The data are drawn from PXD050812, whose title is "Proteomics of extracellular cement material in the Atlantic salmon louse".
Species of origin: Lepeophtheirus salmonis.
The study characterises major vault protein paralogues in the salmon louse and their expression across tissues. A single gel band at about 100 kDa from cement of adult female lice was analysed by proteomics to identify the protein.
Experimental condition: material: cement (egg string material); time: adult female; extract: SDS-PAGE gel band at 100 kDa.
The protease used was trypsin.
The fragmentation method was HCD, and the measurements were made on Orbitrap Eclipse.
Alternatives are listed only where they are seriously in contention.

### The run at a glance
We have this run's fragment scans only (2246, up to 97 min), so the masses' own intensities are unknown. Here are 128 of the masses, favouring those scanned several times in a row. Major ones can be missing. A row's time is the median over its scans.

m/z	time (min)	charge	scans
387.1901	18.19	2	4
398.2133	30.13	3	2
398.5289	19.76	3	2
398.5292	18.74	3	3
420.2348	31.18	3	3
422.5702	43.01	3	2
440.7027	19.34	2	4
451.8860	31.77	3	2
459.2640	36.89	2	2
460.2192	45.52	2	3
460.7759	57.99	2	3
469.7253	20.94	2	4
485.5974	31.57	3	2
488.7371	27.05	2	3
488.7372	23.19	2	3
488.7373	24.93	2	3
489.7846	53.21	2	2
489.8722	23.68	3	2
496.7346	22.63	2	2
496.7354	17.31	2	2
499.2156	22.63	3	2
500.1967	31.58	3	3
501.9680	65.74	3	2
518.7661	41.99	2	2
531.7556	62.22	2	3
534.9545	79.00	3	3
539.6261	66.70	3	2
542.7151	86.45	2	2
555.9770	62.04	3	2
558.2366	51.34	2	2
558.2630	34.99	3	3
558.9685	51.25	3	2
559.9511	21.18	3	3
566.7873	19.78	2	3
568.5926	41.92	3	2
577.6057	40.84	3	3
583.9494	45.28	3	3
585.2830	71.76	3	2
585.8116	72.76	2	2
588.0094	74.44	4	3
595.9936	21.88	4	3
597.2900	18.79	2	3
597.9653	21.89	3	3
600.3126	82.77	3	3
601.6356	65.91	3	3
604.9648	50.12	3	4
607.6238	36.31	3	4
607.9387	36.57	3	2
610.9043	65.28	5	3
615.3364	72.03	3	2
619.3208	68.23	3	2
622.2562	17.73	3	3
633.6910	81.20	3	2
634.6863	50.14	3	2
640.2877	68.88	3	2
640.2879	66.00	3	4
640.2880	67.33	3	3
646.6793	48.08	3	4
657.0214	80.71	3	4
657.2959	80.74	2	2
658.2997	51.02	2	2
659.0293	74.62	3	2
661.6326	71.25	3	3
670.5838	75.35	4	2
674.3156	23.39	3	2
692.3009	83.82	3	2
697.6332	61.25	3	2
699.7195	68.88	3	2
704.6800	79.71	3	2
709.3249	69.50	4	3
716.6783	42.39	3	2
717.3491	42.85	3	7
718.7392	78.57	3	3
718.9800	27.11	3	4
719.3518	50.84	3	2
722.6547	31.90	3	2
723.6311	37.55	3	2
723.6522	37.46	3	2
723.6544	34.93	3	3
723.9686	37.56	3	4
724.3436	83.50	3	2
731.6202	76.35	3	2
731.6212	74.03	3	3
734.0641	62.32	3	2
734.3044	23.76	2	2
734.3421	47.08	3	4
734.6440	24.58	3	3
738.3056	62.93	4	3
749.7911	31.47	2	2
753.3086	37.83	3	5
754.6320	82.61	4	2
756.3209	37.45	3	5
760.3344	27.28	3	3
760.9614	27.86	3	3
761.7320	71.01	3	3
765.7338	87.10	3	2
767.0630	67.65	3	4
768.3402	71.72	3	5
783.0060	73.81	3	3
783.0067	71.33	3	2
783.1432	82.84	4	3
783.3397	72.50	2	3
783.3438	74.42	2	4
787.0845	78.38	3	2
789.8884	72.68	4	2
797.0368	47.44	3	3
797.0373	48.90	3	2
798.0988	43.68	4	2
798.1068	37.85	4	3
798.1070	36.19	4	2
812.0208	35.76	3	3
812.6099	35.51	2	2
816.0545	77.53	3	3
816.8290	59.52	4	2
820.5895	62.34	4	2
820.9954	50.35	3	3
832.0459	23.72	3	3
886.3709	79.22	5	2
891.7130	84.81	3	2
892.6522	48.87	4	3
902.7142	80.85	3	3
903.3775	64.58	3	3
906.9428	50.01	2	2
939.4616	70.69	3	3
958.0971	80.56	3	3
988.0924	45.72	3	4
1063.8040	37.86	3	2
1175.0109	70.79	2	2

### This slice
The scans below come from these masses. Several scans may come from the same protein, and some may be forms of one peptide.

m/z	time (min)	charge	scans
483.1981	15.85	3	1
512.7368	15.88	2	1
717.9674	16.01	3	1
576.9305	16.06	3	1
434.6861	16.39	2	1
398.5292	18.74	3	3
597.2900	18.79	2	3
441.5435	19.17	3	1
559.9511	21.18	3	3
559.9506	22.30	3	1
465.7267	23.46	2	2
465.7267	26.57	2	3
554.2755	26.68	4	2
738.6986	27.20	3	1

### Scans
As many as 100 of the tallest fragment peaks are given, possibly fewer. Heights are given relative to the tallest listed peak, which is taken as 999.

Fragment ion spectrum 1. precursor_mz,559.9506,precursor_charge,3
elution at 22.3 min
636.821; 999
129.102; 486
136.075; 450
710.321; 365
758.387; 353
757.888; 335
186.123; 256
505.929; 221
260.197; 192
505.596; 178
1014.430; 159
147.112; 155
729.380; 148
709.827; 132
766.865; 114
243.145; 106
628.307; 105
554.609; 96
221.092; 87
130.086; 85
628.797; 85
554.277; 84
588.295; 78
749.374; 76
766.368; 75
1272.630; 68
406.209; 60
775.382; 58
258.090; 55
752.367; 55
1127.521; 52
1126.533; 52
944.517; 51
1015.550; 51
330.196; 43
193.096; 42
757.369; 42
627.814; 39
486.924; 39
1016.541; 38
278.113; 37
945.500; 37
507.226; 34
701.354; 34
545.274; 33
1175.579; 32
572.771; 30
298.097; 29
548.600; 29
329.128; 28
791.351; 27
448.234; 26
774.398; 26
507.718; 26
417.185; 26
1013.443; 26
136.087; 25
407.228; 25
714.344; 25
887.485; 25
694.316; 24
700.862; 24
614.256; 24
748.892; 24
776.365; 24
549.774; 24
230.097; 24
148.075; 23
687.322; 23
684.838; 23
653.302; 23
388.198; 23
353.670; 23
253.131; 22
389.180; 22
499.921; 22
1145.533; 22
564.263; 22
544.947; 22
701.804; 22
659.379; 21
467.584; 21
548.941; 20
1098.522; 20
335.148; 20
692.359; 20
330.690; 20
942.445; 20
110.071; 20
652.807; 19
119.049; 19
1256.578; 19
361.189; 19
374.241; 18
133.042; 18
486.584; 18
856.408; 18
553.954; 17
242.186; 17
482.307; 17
Matches:
1. YGGKPC[+57.0215]AGLDRENLK: 99%
Protein: Female cement gland secreted 1 (LSAA_1793, A0A649ZUQ4)
Peak assignments: y(1)-H2O 129.102, y(1)-NH3 130.086, imm(C(cam)) 133.042, imm(Y) 136.075, y(1) 147.112, internal GK 186.123, a(2) 193.096, b(2) 221.092, internal PC[+57.0215]-CO 230.097, y(2)-H2O 242.186, internal GGK 243.145, internal PC[+57.0215] 258.090, y(2) 260.197, b(3) 278.113, internal PC[+57.0215]A 329.128, y(5)++ 330.196, y(3) 374.241, b(4)-H2O 388.198, b(4)-NH3 389.180, b(4) 406.209, y(12)+++ 467.584, y(14)+++ 505.596, y(14)+++ 13C 505.929, prec-H2O+++ 553.954, prec-NH3+++ 554.277, prec-NH3+++ 13C 554.609, internal PC[+57.0215]AGLD 614.256, y(11)-H2O++ 627.814, y(11)-NH3++ 628.307, y(11)++ 636.821, b(12)++ 652.807, y(5) 659.379, y(12)-NH3++ 692.359, y(12)++ 700.862, b(13)++ 709.827, y(13)++ 729.380, y(14)-H2O++ 748.892, y(14)-NH3++ 749.374, b(14)-H2O++ 757.369, y(14)++ 757.888, y(14)++ 13C 758.387, b(14)++ 766.368, b(14)++ 13C 766.865, y(6) 774.398, b(8) 791.351, y(7) 887.485, y(8) 944.517, y(9) 1015.550, b(11) 1175.579, y(11) 1272.630

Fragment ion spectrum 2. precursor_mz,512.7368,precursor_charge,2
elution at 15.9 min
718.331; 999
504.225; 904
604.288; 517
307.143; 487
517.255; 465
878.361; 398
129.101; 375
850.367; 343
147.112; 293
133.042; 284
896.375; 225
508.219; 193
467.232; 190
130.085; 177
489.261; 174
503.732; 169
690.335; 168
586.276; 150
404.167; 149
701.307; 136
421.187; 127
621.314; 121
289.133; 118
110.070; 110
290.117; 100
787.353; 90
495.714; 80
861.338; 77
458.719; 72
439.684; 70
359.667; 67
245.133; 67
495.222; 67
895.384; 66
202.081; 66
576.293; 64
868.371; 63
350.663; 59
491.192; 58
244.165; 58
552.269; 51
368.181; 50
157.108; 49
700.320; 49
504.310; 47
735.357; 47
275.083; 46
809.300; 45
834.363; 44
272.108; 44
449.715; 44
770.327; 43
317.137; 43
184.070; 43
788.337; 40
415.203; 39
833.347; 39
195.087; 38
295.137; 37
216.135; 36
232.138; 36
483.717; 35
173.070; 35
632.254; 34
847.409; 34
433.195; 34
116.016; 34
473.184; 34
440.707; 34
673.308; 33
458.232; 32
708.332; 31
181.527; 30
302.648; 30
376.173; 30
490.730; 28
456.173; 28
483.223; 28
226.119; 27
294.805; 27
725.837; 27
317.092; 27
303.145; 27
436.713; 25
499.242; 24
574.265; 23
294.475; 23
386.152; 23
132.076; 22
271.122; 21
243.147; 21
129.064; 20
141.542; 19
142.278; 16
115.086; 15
Matches:
1. RC[+57.0215]SISNC[+57.0215]K: 99%
Protein: Female cement gland secreted 1 (LSAA_1793, A0A649ZUQ4)
Peak assignments: y(1)-H2O 129.101, y(1)-NH3 130.085, imm(C(cam)) 133.042, y(1) 147.112, internal SN-H2O 184.070, internal SN 202.081, internal NC[+57.0215] 275.083, y(2)-H2O 289.133, y(2)-NH3 290.117, b(5)++ 302.648, y(2) 307.143, b(2) 317.137, b(6)-H2O++ 350.663, b(6)++ 359.667, a(3) 376.173, b(3) 404.167, y(3) 421.187, b(7)++ 439.684, a(4) 489.261, y(4)-NH3 491.192, b(4)-H2O 499.242, prec-H2O++ 503.732, prec-NH3++ 504.225, y(4) 508.219, b(4) 517.255, a(5) 576.293, b(5)-H2O 586.276, b(5) 604.288, y(6)-H2O 690.335, b(6)-H2O 700.320, b(6)-NH3 701.307, y(6) 708.332, b(6) 718.331, y(7)-H2O 850.367, b(7)-NH3 861.338, y(7) 868.371, b(7) 878.361

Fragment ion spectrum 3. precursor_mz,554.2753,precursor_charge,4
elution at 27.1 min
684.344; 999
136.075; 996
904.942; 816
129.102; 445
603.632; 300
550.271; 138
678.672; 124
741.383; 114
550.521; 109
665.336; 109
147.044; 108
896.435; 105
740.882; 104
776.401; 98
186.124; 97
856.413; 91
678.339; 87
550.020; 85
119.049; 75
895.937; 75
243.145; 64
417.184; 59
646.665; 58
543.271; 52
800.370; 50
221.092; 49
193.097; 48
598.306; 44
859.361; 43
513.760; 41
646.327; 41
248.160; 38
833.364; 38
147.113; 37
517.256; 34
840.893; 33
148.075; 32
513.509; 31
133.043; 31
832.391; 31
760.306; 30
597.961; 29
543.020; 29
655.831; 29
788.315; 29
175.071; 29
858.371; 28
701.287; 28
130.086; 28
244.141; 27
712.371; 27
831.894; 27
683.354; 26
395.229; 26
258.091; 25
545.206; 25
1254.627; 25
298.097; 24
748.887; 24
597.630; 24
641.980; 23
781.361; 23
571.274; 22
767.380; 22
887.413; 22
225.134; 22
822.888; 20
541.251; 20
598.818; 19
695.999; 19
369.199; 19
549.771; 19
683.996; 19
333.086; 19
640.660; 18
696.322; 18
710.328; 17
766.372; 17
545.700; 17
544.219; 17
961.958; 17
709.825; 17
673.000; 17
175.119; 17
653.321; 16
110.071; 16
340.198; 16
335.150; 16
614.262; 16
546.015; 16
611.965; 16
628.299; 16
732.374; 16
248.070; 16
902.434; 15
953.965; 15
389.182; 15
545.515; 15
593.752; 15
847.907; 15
Compared with scan 1, the neutral mass is about 536.24 Da heavier. The peaks in common include scan 1's b(2), b(13)++, b(14)++ and y(1). Moved by the same mass, divided by the ion's charge: scan 1's y(11)++ to 904.942 (y(15)++ here), y(12)+++ to 646.327 (y(16)+++ here), y(14)+++ to 684.344 (y(18)+++ here).
Matches:
1. YGGKPC[+57.0215]AGLDRENLKC[+57.0215]FTK: 99%
Protein: Female cement gland secreted 1 (LSAA_1793, A0A649ZUQ4)
Peak assignments: y(1)-H2O 129.102, y(1)-NH3 130.086, imm(C(cam)) 133.043, imm(Y) 136.075, y(1) 147.113, internal GK 186.124, a(2) 193.097, b(2) 221.092, internal GGK 243.145, y(2) 248.160, internal PC[+57.0215] 258.091, internal GGKP 340.198, b(4)-NH3 389.182, y(3) 395.229, y(18)++++ 513.509, y(18)++++ 13C 513.760, prec-H2O++++ 549.771, prec-NH3++++ 550.020, prec-NH3++++ 13C 550.271, prec-NH3++++ 13C2 550.521, y(14)+++ 571.274, y(15)+++ 603.632, internal PC[+57.0215]AGLD 614.262, y(16)+++ 646.327, y(16)+++ 13C 646.665, y(10)++ 655.831, y(17)+++ 665.336, y(5) 683.354, y(18)+++ 684.344, b(13)++ 709.825, b(13)++ 13C 710.328, y(11)++ 712.371, y(12)-NH3++ 732.374, y(12)++ 740.882, y(12)++ 13C 741.383, b(14)++ 766.372, y(13)++ 776.401, y(14)-NH3++ 847.907, y(14)++ 856.413, b(9)-NH3 887.413, y(15)-H2O++ 895.937, y(15)-NH3++ 896.435, y(15)++ 904.942

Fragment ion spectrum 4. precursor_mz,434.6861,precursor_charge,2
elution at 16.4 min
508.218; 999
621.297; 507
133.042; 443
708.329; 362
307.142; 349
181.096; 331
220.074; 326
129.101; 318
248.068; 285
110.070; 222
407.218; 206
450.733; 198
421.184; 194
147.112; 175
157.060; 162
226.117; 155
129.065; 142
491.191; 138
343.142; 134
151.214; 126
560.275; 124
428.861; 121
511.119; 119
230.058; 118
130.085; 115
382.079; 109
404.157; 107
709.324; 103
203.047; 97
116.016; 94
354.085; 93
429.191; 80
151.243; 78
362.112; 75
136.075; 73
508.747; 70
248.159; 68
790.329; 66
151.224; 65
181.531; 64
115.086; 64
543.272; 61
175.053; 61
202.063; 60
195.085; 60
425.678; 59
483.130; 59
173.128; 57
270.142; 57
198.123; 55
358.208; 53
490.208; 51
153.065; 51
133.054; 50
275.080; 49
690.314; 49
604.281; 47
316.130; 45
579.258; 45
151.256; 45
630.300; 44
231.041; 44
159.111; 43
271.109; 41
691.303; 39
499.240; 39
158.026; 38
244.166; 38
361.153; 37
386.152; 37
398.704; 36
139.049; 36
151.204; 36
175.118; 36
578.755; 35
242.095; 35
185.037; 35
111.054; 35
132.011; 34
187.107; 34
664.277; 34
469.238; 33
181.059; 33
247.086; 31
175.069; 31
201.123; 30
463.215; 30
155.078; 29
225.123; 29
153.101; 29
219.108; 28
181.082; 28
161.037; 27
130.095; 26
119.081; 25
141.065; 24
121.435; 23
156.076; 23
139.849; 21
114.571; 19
Compared with scan 2, the neutral mass is about 156.10 Da lighter. Recurring here: that scan's y(1), y(2), y(3), y(4) and y(6). Moved by the same mass: that scan's b(3) to 248.068 (b(2) here), b(4) to 361.153 (b(3) here).
Matches:
1. C[+57.0215]SISNC[+57.0215]K: 99%
Protein: Female cement gland secreted 1 (LSAA_1793, A0A649ZUQ4)
Peak assignments: y(1)-H2O 129.101, y(1)-NH3 130.085, a(1) 133.042, y(1) 147.112, internal SI-CO 173.128, internal SI 201.123, a(2) 220.074, b(2)-H2O 230.058, internal NC[+57.0215]-CO 247.086, b(2) 248.068, internal NC[+57.0215] 275.080, y(2) 307.142, b(3)-H2O 343.142, b(3) 361.153, internal SNC[+57.0215] 362.112, y(3)-NH3 404.157, y(3) 421.184, prec-H2O++ 425.678, y(4)-H2O 490.208, y(4)-NH3 491.191, y(4) 508.218, y(5) 621.297, y(6)-H2O 690.314, y(6)-NH3 691.303, y(6) 708.329

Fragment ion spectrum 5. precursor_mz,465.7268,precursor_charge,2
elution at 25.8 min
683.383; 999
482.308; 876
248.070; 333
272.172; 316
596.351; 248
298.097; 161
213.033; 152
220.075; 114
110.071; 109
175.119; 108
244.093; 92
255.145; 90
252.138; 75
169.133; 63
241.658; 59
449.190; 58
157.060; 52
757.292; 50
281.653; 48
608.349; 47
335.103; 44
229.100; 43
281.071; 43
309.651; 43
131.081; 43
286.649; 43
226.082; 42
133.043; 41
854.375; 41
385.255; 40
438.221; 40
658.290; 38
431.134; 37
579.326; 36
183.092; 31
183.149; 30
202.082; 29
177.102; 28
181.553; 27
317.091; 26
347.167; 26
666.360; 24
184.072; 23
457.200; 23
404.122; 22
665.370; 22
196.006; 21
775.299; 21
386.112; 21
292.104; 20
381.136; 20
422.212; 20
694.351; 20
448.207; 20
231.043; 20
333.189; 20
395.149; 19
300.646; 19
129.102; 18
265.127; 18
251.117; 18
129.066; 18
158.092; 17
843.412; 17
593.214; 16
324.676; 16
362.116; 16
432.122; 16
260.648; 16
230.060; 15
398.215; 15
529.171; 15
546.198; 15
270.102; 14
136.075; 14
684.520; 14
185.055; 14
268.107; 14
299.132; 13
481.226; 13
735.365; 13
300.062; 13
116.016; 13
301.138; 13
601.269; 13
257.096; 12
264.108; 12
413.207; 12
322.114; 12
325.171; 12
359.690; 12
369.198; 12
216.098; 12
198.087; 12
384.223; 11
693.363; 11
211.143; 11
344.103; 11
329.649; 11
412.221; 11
Matches:
1. SC[+57.0215]SNPIPR: 99%
Protein: Female cement gland secreted 1 (LSAA_1793, A0A649ZUQ4)
Peak assignments: imm(C(cam)) 133.043, y(1)-NH3 158.092, y(1) 175.119, internal PI-CO 183.149, internal SN-H2O 184.072, internal SN 202.082, internal PI 211.143, a(2) 220.075, b(2)-H2O 230.060, y(4)++ 241.658, b(2) 248.070, y(2)-NH3 255.145, y(2) 272.172, internal SNP 299.132, b(3)-H2O 317.091, y(6)-H2O++ 333.189, b(3) 335.103, internal C[+57.0215]SN-H2O 344.103, internal C[+57.0215]SN 362.116, y(3) 385.255, internal SNPI 412.221, y(7)-H2O++ 413.207, y(7)++ 422.212, b(4)-H2O 431.134, b(4)-NH3 432.122, y(4) 482.308, b(5)-NH3 529.171, b(5) 546.198, y(5)-NH3 579.326, y(5) 596.351, y(6)-H2O 665.370, y(6)-NH3 666.360, y(6) 683.383, y(7) 843.412

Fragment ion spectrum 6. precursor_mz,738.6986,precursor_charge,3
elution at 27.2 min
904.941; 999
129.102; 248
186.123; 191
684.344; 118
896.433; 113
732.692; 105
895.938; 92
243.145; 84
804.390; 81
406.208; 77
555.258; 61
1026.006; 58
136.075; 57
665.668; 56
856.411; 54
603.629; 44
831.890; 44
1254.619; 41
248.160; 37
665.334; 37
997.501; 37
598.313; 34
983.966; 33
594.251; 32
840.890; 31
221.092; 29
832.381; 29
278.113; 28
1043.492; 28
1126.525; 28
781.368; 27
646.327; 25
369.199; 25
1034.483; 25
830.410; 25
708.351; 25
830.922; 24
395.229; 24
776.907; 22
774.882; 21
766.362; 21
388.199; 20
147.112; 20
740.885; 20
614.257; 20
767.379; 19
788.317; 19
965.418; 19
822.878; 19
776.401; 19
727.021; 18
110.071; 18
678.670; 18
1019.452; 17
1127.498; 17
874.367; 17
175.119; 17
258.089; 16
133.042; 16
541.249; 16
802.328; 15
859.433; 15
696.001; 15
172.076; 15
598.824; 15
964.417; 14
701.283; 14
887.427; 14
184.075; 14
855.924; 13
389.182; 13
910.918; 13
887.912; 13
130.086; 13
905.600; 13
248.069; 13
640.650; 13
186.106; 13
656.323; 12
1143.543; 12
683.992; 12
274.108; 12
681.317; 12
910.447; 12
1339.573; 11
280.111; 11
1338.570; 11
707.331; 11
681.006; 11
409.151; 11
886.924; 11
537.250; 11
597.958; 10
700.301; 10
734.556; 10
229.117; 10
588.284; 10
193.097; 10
The same neutral mass as scan 3, in a different charge state and at about the same time. Recurring here: that scan's y(2), y(3), y(12)++, y(13)++, y(14)++, y(15)++, y(16)+++ and y(18)+++.
Matches:
1. YGGKPC[+57.0215]AGLDRENLKC[+57.0215]FTK: 99%
Protein: Female cement gland secreted 1 (LSAA_1793, A0A649ZUQ4)
Peak assignments: y(1)-H2O 129.102, y(1)-NH3 130.086, imm(C(cam)) 133.042, imm(Y) 136.075, y(1) 147.112, internal GK 186.123, a(2) 193.097, b(2) 221.092, internal LD 229.117, internal GGK 243.145, y(2) 248.160, internal PC[+57.0215] 258.089, b(3) 278.113, b(4)-H2O 388.199, b(4)-NH3 389.182, y(3) 395.229, b(4) 406.208, internal C[+57.0215]FT 409.151, y(4)-H2O 537.250, y(4) 555.258, b(11)++ 588.284, y(9)++ 598.313, internal PC[+57.0215]AGLD 614.257, y(16)+++ 646.327, y(5)-H2O 665.334, y(18)+++ 684.344, prec-H2O+++ 732.692, y(12)++ 740.885, b(14)++ 766.362, y(13)++ 776.401, y(13)++ 13C 776.907, b(15)++ 830.410, y(14)++ 856.411, y(15)-H2O++ 895.938, y(15)-NH3++ 896.433, y(15)++ 904.941, b(17)++ 983.966, y(17)++ 997.501, b(10) 1019.452, y(18)++ 1026.006, b(18)++ 1034.483

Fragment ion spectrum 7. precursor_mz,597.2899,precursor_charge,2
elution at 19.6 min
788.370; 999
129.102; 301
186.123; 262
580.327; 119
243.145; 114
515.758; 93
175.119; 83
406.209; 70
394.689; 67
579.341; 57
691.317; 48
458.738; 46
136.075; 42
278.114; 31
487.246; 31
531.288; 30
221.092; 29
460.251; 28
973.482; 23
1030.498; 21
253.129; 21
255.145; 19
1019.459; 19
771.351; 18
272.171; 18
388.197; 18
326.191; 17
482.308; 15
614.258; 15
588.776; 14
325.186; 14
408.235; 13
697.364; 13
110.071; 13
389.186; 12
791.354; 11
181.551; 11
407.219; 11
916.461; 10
Against scan 1, this peptide measures about 484.26 Da lighter. The peaks in common include scan 1's b(2), b(3), b(4) and b(8). Moved by the same mass, divided by the ion's charge: that scan's y(5) to 175.119 (y(1) here), y(8) to 460.251 (y(4) here), y(9) to 531.288 (y(5) here), y(11) to 788.370 (y(7) here), y(11)++ to 394.689 (y(7)++ here).
Matches:
1. YGGKPC[+57.0215]AGLDR: 99%
Protein: Female cement gland secreted 1 (LSAA_1793, A0A649ZUQ4)
Peak assignments: imm(Y) 136.075, y(1) 175.119, internal GK 186.123, b(2) 221.092, internal GGK 243.145, b(3) 278.114, b(4)-H2O 388.197, b(4)-NH3 389.186, y(7)++ 394.689, b(4) 406.209, y(8)++ 458.738, y(4) 460.251, y(9)++ 487.246, y(10)++ 515.758, y(5) 531.288, prec-NH3++ 588.776, internal PC[+57.0215]AGLD 614.258, y(6) 691.317, y(7)-NH3 771.351, y(7) 788.370, b(8) 791.354, y(8) 916.461, y(9) 973.482, b(10) 1019.459, y(10) 1030.498

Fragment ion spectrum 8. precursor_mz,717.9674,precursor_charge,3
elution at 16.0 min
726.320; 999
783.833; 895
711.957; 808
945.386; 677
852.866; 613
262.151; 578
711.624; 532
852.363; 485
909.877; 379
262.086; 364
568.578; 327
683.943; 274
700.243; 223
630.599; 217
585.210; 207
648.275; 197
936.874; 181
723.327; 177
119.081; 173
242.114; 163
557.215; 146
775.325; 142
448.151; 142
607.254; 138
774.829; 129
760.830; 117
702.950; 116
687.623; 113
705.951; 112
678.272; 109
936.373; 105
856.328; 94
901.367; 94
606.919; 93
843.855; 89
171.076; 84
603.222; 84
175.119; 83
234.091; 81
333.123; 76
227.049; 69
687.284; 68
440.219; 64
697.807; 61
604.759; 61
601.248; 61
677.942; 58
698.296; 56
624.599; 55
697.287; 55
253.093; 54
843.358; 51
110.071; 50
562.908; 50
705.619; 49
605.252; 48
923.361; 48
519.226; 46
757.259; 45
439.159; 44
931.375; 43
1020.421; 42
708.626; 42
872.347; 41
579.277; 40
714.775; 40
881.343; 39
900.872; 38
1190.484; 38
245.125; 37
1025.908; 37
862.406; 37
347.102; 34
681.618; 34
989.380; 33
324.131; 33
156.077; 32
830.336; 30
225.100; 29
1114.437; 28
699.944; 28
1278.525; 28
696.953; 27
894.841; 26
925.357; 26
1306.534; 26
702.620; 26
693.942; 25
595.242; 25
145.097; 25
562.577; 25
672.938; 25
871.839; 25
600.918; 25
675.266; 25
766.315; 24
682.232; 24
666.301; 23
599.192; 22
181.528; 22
Matches:
1. TC[+57.0215]ADHNGVSGNC[+57.0215]RGSSTESR: 99%
Protein: Female cement gland secreted 1 (LSAA_1793, A0A649ZUQ4)
Peak assignments: imm(H) 110.071, y(1) 175.119, a(2) 234.091, y(2)-NH3 245.125, b(2) 262.086, y(2) 262.151, internal ADH 324.131, b(3) 333.123, internal C[+57.0215]AD 347.102, y(8)++ 440.219, b(4) 448.151, b(11)++ 557.215, y(5) 579.277, b(5) 585.210, y(6) 666.301, b(6)-NH3 682.232, prec-H2O+++ 711.957, y(7) 723.327, y(16)++ 852.866, y(8)-NH3 862.406, b(17)-H2O++ 872.347, b(17)++ 881.343, b(9)-NH3 925.357, b(18)-H2O++ 936.874, b(19)++ 989.380, y(19)++ 1025.908

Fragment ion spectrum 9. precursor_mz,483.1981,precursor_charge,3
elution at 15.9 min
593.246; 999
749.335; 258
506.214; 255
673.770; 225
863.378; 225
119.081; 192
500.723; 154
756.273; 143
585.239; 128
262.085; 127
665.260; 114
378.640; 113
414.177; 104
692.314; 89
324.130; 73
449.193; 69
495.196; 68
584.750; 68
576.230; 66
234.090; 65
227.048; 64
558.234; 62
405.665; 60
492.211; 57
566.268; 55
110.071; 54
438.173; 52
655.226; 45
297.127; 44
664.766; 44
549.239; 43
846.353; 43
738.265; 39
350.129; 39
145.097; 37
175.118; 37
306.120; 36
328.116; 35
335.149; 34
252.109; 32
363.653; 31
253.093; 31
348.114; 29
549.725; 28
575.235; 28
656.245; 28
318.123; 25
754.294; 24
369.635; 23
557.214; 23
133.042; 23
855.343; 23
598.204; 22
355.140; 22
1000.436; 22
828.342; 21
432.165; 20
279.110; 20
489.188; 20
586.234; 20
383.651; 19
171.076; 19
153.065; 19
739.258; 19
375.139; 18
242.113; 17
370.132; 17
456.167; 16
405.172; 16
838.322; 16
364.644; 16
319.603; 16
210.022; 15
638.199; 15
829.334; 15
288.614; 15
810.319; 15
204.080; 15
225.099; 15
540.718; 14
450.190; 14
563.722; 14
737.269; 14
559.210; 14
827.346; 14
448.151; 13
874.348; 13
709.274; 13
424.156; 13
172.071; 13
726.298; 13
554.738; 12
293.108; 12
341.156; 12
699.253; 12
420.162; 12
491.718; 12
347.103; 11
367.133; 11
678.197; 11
Compared with scan 8, the neutral mass is about 704.31 Da lighter. The peaks in common include that scan's b(2), b(4) and y(1). Shifted by that mass, divided by the ion's charge: that scan's y(16)++ to 500.723 (y(9)++ here), y(19)++ to 673.770 (y(12)++ here).
Matches:
1. TC[+57.0215]ADHNGVSGNC[+57.0215]R: 99%
Protein: Female cement gland secreted 1 (LSAA_1793, A0A649ZUQ4)
Peak assignments: imm(H) 110.071, imm(C(cam)) 133.042, internal NG 172.071, y(1) 175.118, y(3)++ 225.099, a(2) 234.090, internal HN 252.109, internal DH 253.093, b(2) 262.085, y(5)-NH3++ 288.614, b(5)++ 293.108, y(5)++ 297.127, y(2)-NH3 318.123, internal ADH 324.130, y(2) 335.149, internal C[+57.0215]AD 347.103, b(6)++ 350.129, internal DHN 367.133, b(7)-H2O++ 369.635, b(7)++ 378.640, internal DHNG 424.156, y(3)-NH3 432.165, internal ADHN 438.173, b(4) 448.151, y(3) 449.193, y(4)-NH3 489.188, y(9)-H2O++ 491.718, y(9)-NH3++ 492.211, y(9)++ 500.723, y(4) 506.214, y(10)-NH3++ 549.725, y(10)++ 558.234, y(5)-H2O 575.235, y(11)-H2O++ 584.750, y(11)-NH3++ 585.239, y(5) 593.246, y(12)-H2O++ 664.766, y(12)-NH3++ 665.260, y(12)++ 673.770, y(6) 692.314, b(6) 699.253, b(7)-H2O 738.265, y(7) 749.335, b(7) 756.273, a(8) 827.346, b(8)-NH3 838.322, y(8)-NH3 846.353, b(8) 855.343, y(8) 863.378, y(9) 1000.436

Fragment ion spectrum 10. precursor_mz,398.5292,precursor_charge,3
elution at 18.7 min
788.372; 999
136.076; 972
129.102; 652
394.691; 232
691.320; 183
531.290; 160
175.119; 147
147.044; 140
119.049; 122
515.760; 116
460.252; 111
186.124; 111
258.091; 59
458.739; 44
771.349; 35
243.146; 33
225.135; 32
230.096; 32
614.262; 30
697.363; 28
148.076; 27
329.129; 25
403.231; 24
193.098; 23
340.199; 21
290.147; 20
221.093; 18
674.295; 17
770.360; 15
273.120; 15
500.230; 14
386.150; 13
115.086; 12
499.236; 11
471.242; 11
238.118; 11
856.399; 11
Same neutral mass as scan 7, in a different charge state. Recurring here: scan 7's y(1), y(4), y(5), y(6), y(7), y(7)++, y(8)++ and y(10)++.
Matches:
1. YGGKPC[+57.0215]AGLDR: 99%
Protein: Female cement gland secreted 1 (LSAA_1793, A0A649ZUQ4)
Peak assignments: imm(Y) 136.076, y(1) 175.119, internal GK 186.124, a(2) 193.098, b(2) 221.093, internal PC[+57.0215]-CO 230.096, internal GGK 243.146, internal PC[+57.0215] 258.091, y(2)-NH3 273.120, y(2) 290.147, internal PC[+57.0215]A 329.129, internal GGKP 340.199, internal PC[+57.0215]AG 386.150, y(7)++ 394.691, y(3) 403.231, y(8)++ 458.739, y(4) 460.252, internal PC[+57.0215]AGL 499.236, y(10)++ 515.760, y(5) 531.290, internal PC[+57.0215]AGLD 614.262, y(6)-NH3 674.295, y(6) 691.320, y(7)-H2O 770.360, y(7)-NH3 771.349, y(7) 788.372

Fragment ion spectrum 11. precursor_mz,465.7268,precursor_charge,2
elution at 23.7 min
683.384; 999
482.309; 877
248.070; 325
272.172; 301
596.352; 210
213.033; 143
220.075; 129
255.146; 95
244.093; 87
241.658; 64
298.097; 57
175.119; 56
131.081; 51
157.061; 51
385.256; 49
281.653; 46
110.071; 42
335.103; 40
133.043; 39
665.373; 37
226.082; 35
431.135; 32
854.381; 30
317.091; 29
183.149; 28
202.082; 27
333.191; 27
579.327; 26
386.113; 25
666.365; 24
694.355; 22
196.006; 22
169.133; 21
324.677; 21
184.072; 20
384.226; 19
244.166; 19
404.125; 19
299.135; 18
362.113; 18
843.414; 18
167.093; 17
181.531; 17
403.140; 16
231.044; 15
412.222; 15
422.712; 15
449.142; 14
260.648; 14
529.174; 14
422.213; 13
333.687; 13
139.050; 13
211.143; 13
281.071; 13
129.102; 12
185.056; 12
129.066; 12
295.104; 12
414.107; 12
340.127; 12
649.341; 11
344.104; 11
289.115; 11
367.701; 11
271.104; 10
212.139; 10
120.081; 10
The same precursor as scan 5, but 2 min earlier. Recurring here: that scan's y(2), y(3), y(4), y(4)++, y(5), y(6), y(7) and y(7)++.
Matches:
1. SC[+57.0215]SNPIPR: 99%
Protein: Female cement gland secreted 1 (LSAA_1793, A0A649ZUQ4)
Peak assignments: imm(C(cam)) 133.043, y(1) 175.119, internal PI-CO 183.149, internal SN-H2O 184.072, internal SN 202.082, internal PI 211.143, a(2) 220.075, y(4)++ 241.658, b(2) 248.070, y(2)-NH3 255.146, y(2) 272.172, internal SNP 299.135, b(3)-H2O 317.091, y(6)-H2O++ 333.191, b(3) 335.103, internal C[+57.0215]SN-H2O 344.104, internal C[+57.0215]SN 362.113, y(3) 385.256, internal SNPI 412.222, y(7)++ 422.213, b(4)-H2O 431.135, b(4) 449.142, y(4) 482.309, b(5)-NH3 529.174, y(5)-NH3 579.327, y(5) 596.352, y(6)-H2O 665.373, y(6) 683.384, y(7) 843.414

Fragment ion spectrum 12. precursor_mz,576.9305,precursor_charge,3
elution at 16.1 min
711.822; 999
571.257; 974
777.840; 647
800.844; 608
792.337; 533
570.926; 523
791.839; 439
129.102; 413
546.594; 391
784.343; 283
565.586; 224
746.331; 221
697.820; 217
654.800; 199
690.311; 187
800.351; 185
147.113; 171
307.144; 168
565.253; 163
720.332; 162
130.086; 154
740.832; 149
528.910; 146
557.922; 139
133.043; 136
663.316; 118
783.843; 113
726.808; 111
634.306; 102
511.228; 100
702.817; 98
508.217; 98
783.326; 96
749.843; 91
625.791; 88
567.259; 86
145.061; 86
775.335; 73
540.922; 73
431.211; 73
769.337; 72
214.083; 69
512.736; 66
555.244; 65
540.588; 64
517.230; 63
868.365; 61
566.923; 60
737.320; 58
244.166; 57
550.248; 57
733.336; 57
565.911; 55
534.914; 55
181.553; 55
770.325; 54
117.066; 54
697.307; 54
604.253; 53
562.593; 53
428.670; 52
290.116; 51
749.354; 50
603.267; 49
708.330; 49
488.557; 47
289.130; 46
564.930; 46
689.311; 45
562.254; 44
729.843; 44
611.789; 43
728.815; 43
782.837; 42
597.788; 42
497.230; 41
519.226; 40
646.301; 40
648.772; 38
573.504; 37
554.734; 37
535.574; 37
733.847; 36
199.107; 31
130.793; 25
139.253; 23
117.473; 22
Against scan 2, the neutral mass is about 704.31 Da heavier. The peaks in common include that scan's y(1), y(2), y(4), y(6) and y(7). Moved by the same mass, divided by the ion's charge: that scan's b(5)++ to 654.800 (b(12)++ here), b(6)++ to 711.822 (b(13)++ here), b(7)++ to 791.839 (b(14)++ here).
Matches:
1. GSSTESRRC[+57.0215]SISNC[+57.0215]K: 99%
Protein: Female cement gland secreted 1 (LSAA_1793, A0A649ZUQ4)
Peak assignments: a(2) 117.066, y(1)-H2O 129.102, y(1)-NH3 130.086, imm(C(cam)) 133.043, b(2) 145.061, y(1) 147.113, b(3)-H2O 214.083, y(2)-NH3 290.116, y(2) 307.144, b(8)++ 431.211, y(4) 508.217, b(9)++ 511.228, y(8)++ 512.736, y(13)+++ 528.910, y(14)+++ 557.922, prec-H2O+++ 570.926, prec-NH3+++ 571.257, y(10)-NH3++ 625.791, y(10)++ 634.306, b(12)++ 654.800, b(13)-H2O++ 702.817, y(6) 708.330, b(13)++ 711.822, y(12)-NH3++ 740.832, y(12)++ 749.354, b(14)-H2O++ 782.837, b(14)-NH3++ 783.326, y(13)-NH3++ 784.343, b(14)++ 791.839, b(14)++ 13C 792.337, y(7) 868.365

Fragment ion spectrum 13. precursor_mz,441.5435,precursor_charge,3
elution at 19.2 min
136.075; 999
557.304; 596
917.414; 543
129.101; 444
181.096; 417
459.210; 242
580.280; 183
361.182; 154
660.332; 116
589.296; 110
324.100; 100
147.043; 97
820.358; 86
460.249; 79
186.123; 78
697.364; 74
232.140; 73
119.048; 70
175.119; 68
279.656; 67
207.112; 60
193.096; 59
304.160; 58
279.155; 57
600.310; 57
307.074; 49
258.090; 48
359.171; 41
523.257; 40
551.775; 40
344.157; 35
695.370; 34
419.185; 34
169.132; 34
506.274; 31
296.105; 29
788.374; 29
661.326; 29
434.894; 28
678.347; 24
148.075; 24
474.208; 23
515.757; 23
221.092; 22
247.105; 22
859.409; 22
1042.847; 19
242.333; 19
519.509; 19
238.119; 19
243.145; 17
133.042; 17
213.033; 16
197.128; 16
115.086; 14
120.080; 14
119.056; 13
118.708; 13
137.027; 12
Relative to scan 10, this peptide measures about 129.04 Da heavier. The peaks in common include scan 10's b(2). Moved by the same mass: that scan's y(1) to 304.160 (y(2) here), y(2) to 419.185 (y(3) here), y(4) to 589.296 (y(5) here), y(5) to 660.332 (y(6) here), y(6) to 820.358 (y(7) here).
Matches:
1. YGGKPC[+57.0215]AGLDRE: 99%
Protein: Female cement gland secreted 1 (LSAA_1793, A0A649ZUQ4)
Peak assignments: imm(C(cam)) 133.042, imm(Y) 136.075, internal GK 186.123, a(2) 193.096, b(2) 221.092, internal GGK 243.145, internal PC[+57.0215] 258.090, y(2) 304.160, y(3) 419.185, y(8)++ 459.210, y(9)++ 523.257, y(10)++ 551.775, y(11)++ 580.280, y(5) 589.296, y(6) 660.332, y(7) 820.358, y(8) 917.414

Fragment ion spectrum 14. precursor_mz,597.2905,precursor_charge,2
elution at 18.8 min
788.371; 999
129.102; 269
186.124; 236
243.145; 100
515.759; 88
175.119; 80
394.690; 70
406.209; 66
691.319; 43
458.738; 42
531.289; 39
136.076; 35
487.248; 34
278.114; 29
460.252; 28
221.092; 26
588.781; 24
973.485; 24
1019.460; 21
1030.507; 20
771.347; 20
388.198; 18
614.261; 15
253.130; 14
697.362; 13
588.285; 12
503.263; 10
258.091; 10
The same neutral mass as scan 10, in a different charge state and at about the same time. The peaks in common include that scan's y(1), y(4), y(5), y(6), y(7), y(7)++, y(8)++ and y(10)++.
Matches:
1. YGGKPC[+57.0215]AGLDR: 99%
Protein: Female cement gland secreted 1 (LSAA_1793, A0A649ZUQ4)
Peak assignments: imm(Y) 136.076, y(1) 175.119, internal GK 186.124, b(2) 221.092, internal GGK 243.145, internal PC[+57.0215] 258.091, b(3) 278.114, b(4)-H2O 388.198, y(7)++ 394.690, b(4) 406.209, y(8)++ 458.738, y(4) 460.252, y(9)++ 487.248, b(5) 503.263, y(10)++ 515.759, y(5) 531.289, prec-H2O++ 588.285, prec-NH3++ 588.781, internal PC[+57.0215]AGLD 614.261, y(6) 691.319, y(7)-NH3 771.347, y(7) 788.371, y(9) 973.485, b(10) 1019.460, y(10) 1030.507

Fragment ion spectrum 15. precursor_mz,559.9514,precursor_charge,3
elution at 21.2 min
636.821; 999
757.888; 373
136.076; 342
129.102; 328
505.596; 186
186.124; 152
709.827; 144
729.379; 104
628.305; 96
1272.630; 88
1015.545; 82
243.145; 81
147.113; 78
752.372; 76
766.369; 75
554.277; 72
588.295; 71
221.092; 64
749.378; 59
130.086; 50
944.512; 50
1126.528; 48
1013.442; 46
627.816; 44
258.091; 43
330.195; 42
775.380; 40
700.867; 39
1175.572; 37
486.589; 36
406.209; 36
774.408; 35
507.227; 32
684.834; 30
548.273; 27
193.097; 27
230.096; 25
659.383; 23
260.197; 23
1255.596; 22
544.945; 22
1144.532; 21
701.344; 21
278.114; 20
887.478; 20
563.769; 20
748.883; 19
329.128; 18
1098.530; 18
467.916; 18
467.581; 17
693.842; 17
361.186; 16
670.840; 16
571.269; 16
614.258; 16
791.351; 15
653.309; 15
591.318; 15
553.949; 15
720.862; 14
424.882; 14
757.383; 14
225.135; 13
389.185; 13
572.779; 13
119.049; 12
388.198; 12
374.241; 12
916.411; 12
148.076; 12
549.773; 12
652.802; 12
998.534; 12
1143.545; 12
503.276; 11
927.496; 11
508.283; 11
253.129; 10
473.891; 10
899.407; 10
Same precursor as scan 1. Shared peaks include that scan's y(9), y(11), y(11)++, y(12)++, y(12)+++, y(13)++, y(14)++ and y(14)+++.
Matches:
1. YGGKPC[+57.0215]AGLDRENLK: 99%
Protein: Female cement gland secreted 1 (LSAA_1793, A0A649ZUQ4)
Peak assignments: y(1)-H2O 129.102, y(1)-NH3 130.086, imm(Y) 136.076, y(1) 147.113, internal GK 186.124, a(2) 193.097, b(2) 221.092, internal PC[+57.0215]-CO 230.096, internal GGK 243.145, internal PC[+57.0215] 258.091, y(2) 260.197, b(3) 278.114, internal PC[+57.0215]A 329.128, y(5)++ 330.195, y(3) 374.241, b(4)-H2O 388.198, b(4)-NH3 389.185, b(4) 406.209, y(12)+++ 467.581, y(12)+++ 13C 467.916, y(13)+++ 486.589, y(4) 503.276, y(14)+++ 505.596, y(9)++ 508.283, prec-H2O+++ 553.949, prec-NH3+++ 554.277, internal PC[+57.0215]AGLD 614.258, y(11)-H2O++ 627.816, y(11)-NH3++ 628.305, y(11)++ 636.821, b(12)++ 652.802, b(12)++ 13C 653.309, y(5) 659.383, y(12)++ 700.867, b(13)++ 709.827, y(13)-NH3++ 720.862, y(13)++ 729.379, y(14)-H2O++ 748.883, y(14)-NH3++ 749.378, y(6)-NH3 757.383, y(14)++ 757.888, b(14)++ 766.369, y(6) 774.408, b(8) 791.351, y(8)-NH3 927.496, y(8) 944.512, y(9)-NH3 998.534, y(9) 1015.545, b(11) 1175.572, y(11)-NH3 1255.596, y(11) 1272.630

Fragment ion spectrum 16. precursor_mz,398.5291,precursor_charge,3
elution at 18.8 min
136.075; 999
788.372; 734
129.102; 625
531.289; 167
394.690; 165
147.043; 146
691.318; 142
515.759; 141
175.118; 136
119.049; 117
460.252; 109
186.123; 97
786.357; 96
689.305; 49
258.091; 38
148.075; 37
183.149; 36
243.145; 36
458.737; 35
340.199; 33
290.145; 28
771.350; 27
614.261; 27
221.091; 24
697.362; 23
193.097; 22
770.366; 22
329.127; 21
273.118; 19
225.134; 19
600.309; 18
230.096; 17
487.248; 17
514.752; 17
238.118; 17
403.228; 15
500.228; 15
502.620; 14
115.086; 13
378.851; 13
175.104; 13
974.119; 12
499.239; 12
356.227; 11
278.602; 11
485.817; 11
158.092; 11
The same neutral mass as scan 7, in a different charge state. Shared peaks include that scan's y(4), y(5), y(6), y(7), y(7)++, y(8)++, y(9)++ and y(10)++.
Matches:
1. YGGKPC[+57.0215]AGLDR: 99%
Protein: Female cement gland secreted 1 (LSAA_1793, A0A649ZUQ4)
Peak assignments: imm(Y) 136.075, y(1)-NH3 158.092, y(1) 175.118, internal GK 186.123, a(2) 193.097, b(2) 221.091, internal PC[+57.0215]-CO 230.096, internal GGK 243.145, internal PC[+57.0215] 258.091, y(2)-NH3 273.118, y(2) 290.145, internal PC[+57.0215]A 329.127, internal GGKP 340.199, y(7)++ 394.690, y(3) 403.228, y(8)++ 458.737, y(4) 460.252, y(9)++ 487.248, y(10)++ 515.759, y(5) 531.289, internal PC[+57.0215]AGLD 614.261, y(6) 691.318, y(7)-H2O 770.366, y(7)-NH3 771.350, y(7) 788.372

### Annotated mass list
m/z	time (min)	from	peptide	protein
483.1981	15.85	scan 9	TC[+57.0215]ADHNGVSGNC[+57.0215]R	Female cement gland secreted 1 (A0A649ZUQ4)
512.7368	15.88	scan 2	RC[+57.0215]SISNC[+57.0215]K	Female cement gland secreted 1 (A0A649ZUQ4)
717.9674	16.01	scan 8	TC[+57.0215]ADHNGVSGNC[+57.0215]RGSSTESR	Female cement gland secreted 1 (A0A649ZUQ4)
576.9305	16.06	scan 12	GSSTESRRC[+57.0215]SISNC[+57.0215]K	Female cement gland secreted 1 (A0A649ZUQ4)
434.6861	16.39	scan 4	C[+57.0215]SISNC[+57.0215]K	Female cement gland secreted 1 (A0A649ZUQ4)
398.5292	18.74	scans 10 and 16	YGGKPC[+57.0215]AGLDR	Female cement gland secreted 1 (A0A649ZUQ4)
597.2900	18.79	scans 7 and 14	YGGKPC[+57.0215]AGLDR	Female cement gland secreted 1 (A0A649ZUQ4)
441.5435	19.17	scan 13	YGGKPC[+57.0215]AGLDRE	Female cement gland secreted 1 (A0A649ZUQ4)
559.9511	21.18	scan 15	YGGKPC[+57.0215]AGLDRENLK	Female cement gland secreted 1 (A0A649ZUQ4)
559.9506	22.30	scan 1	YGGKPC[+57.0215]AGLDRENLK	Female cement gland secreted 1 (A0A649ZUQ4)
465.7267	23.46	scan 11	SC[+57.0215]SNPIPR	Female cement gland secreted 1 (A0A649ZUQ4)
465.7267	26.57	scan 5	SC[+57.0215]SNPIPR	Female cement gland secreted 1 (A0A649ZUQ4)
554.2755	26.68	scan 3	YGGKPC[+57.0215]AGLDRENLKC[+57.0215]FTK	Female cement gland secreted 1 (A0A649ZUQ4)
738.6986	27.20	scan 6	YGGKPC[+57.0215]AGLDRENLKC[+57.0215]FTK	Female cement gland secreted 1 (A0A649ZUQ4)

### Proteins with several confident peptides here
- Scans 1, 2, 3, 4, 5, 6, 7, 8, 9, 10, 11, 12, 13, 14, 15 and 16: 10 peptides of Female cement gland secreted 1 (LSAA_1793, A0A649ZUQ4). These scans cover residues 287-314 and 342-368 of its 896 residues.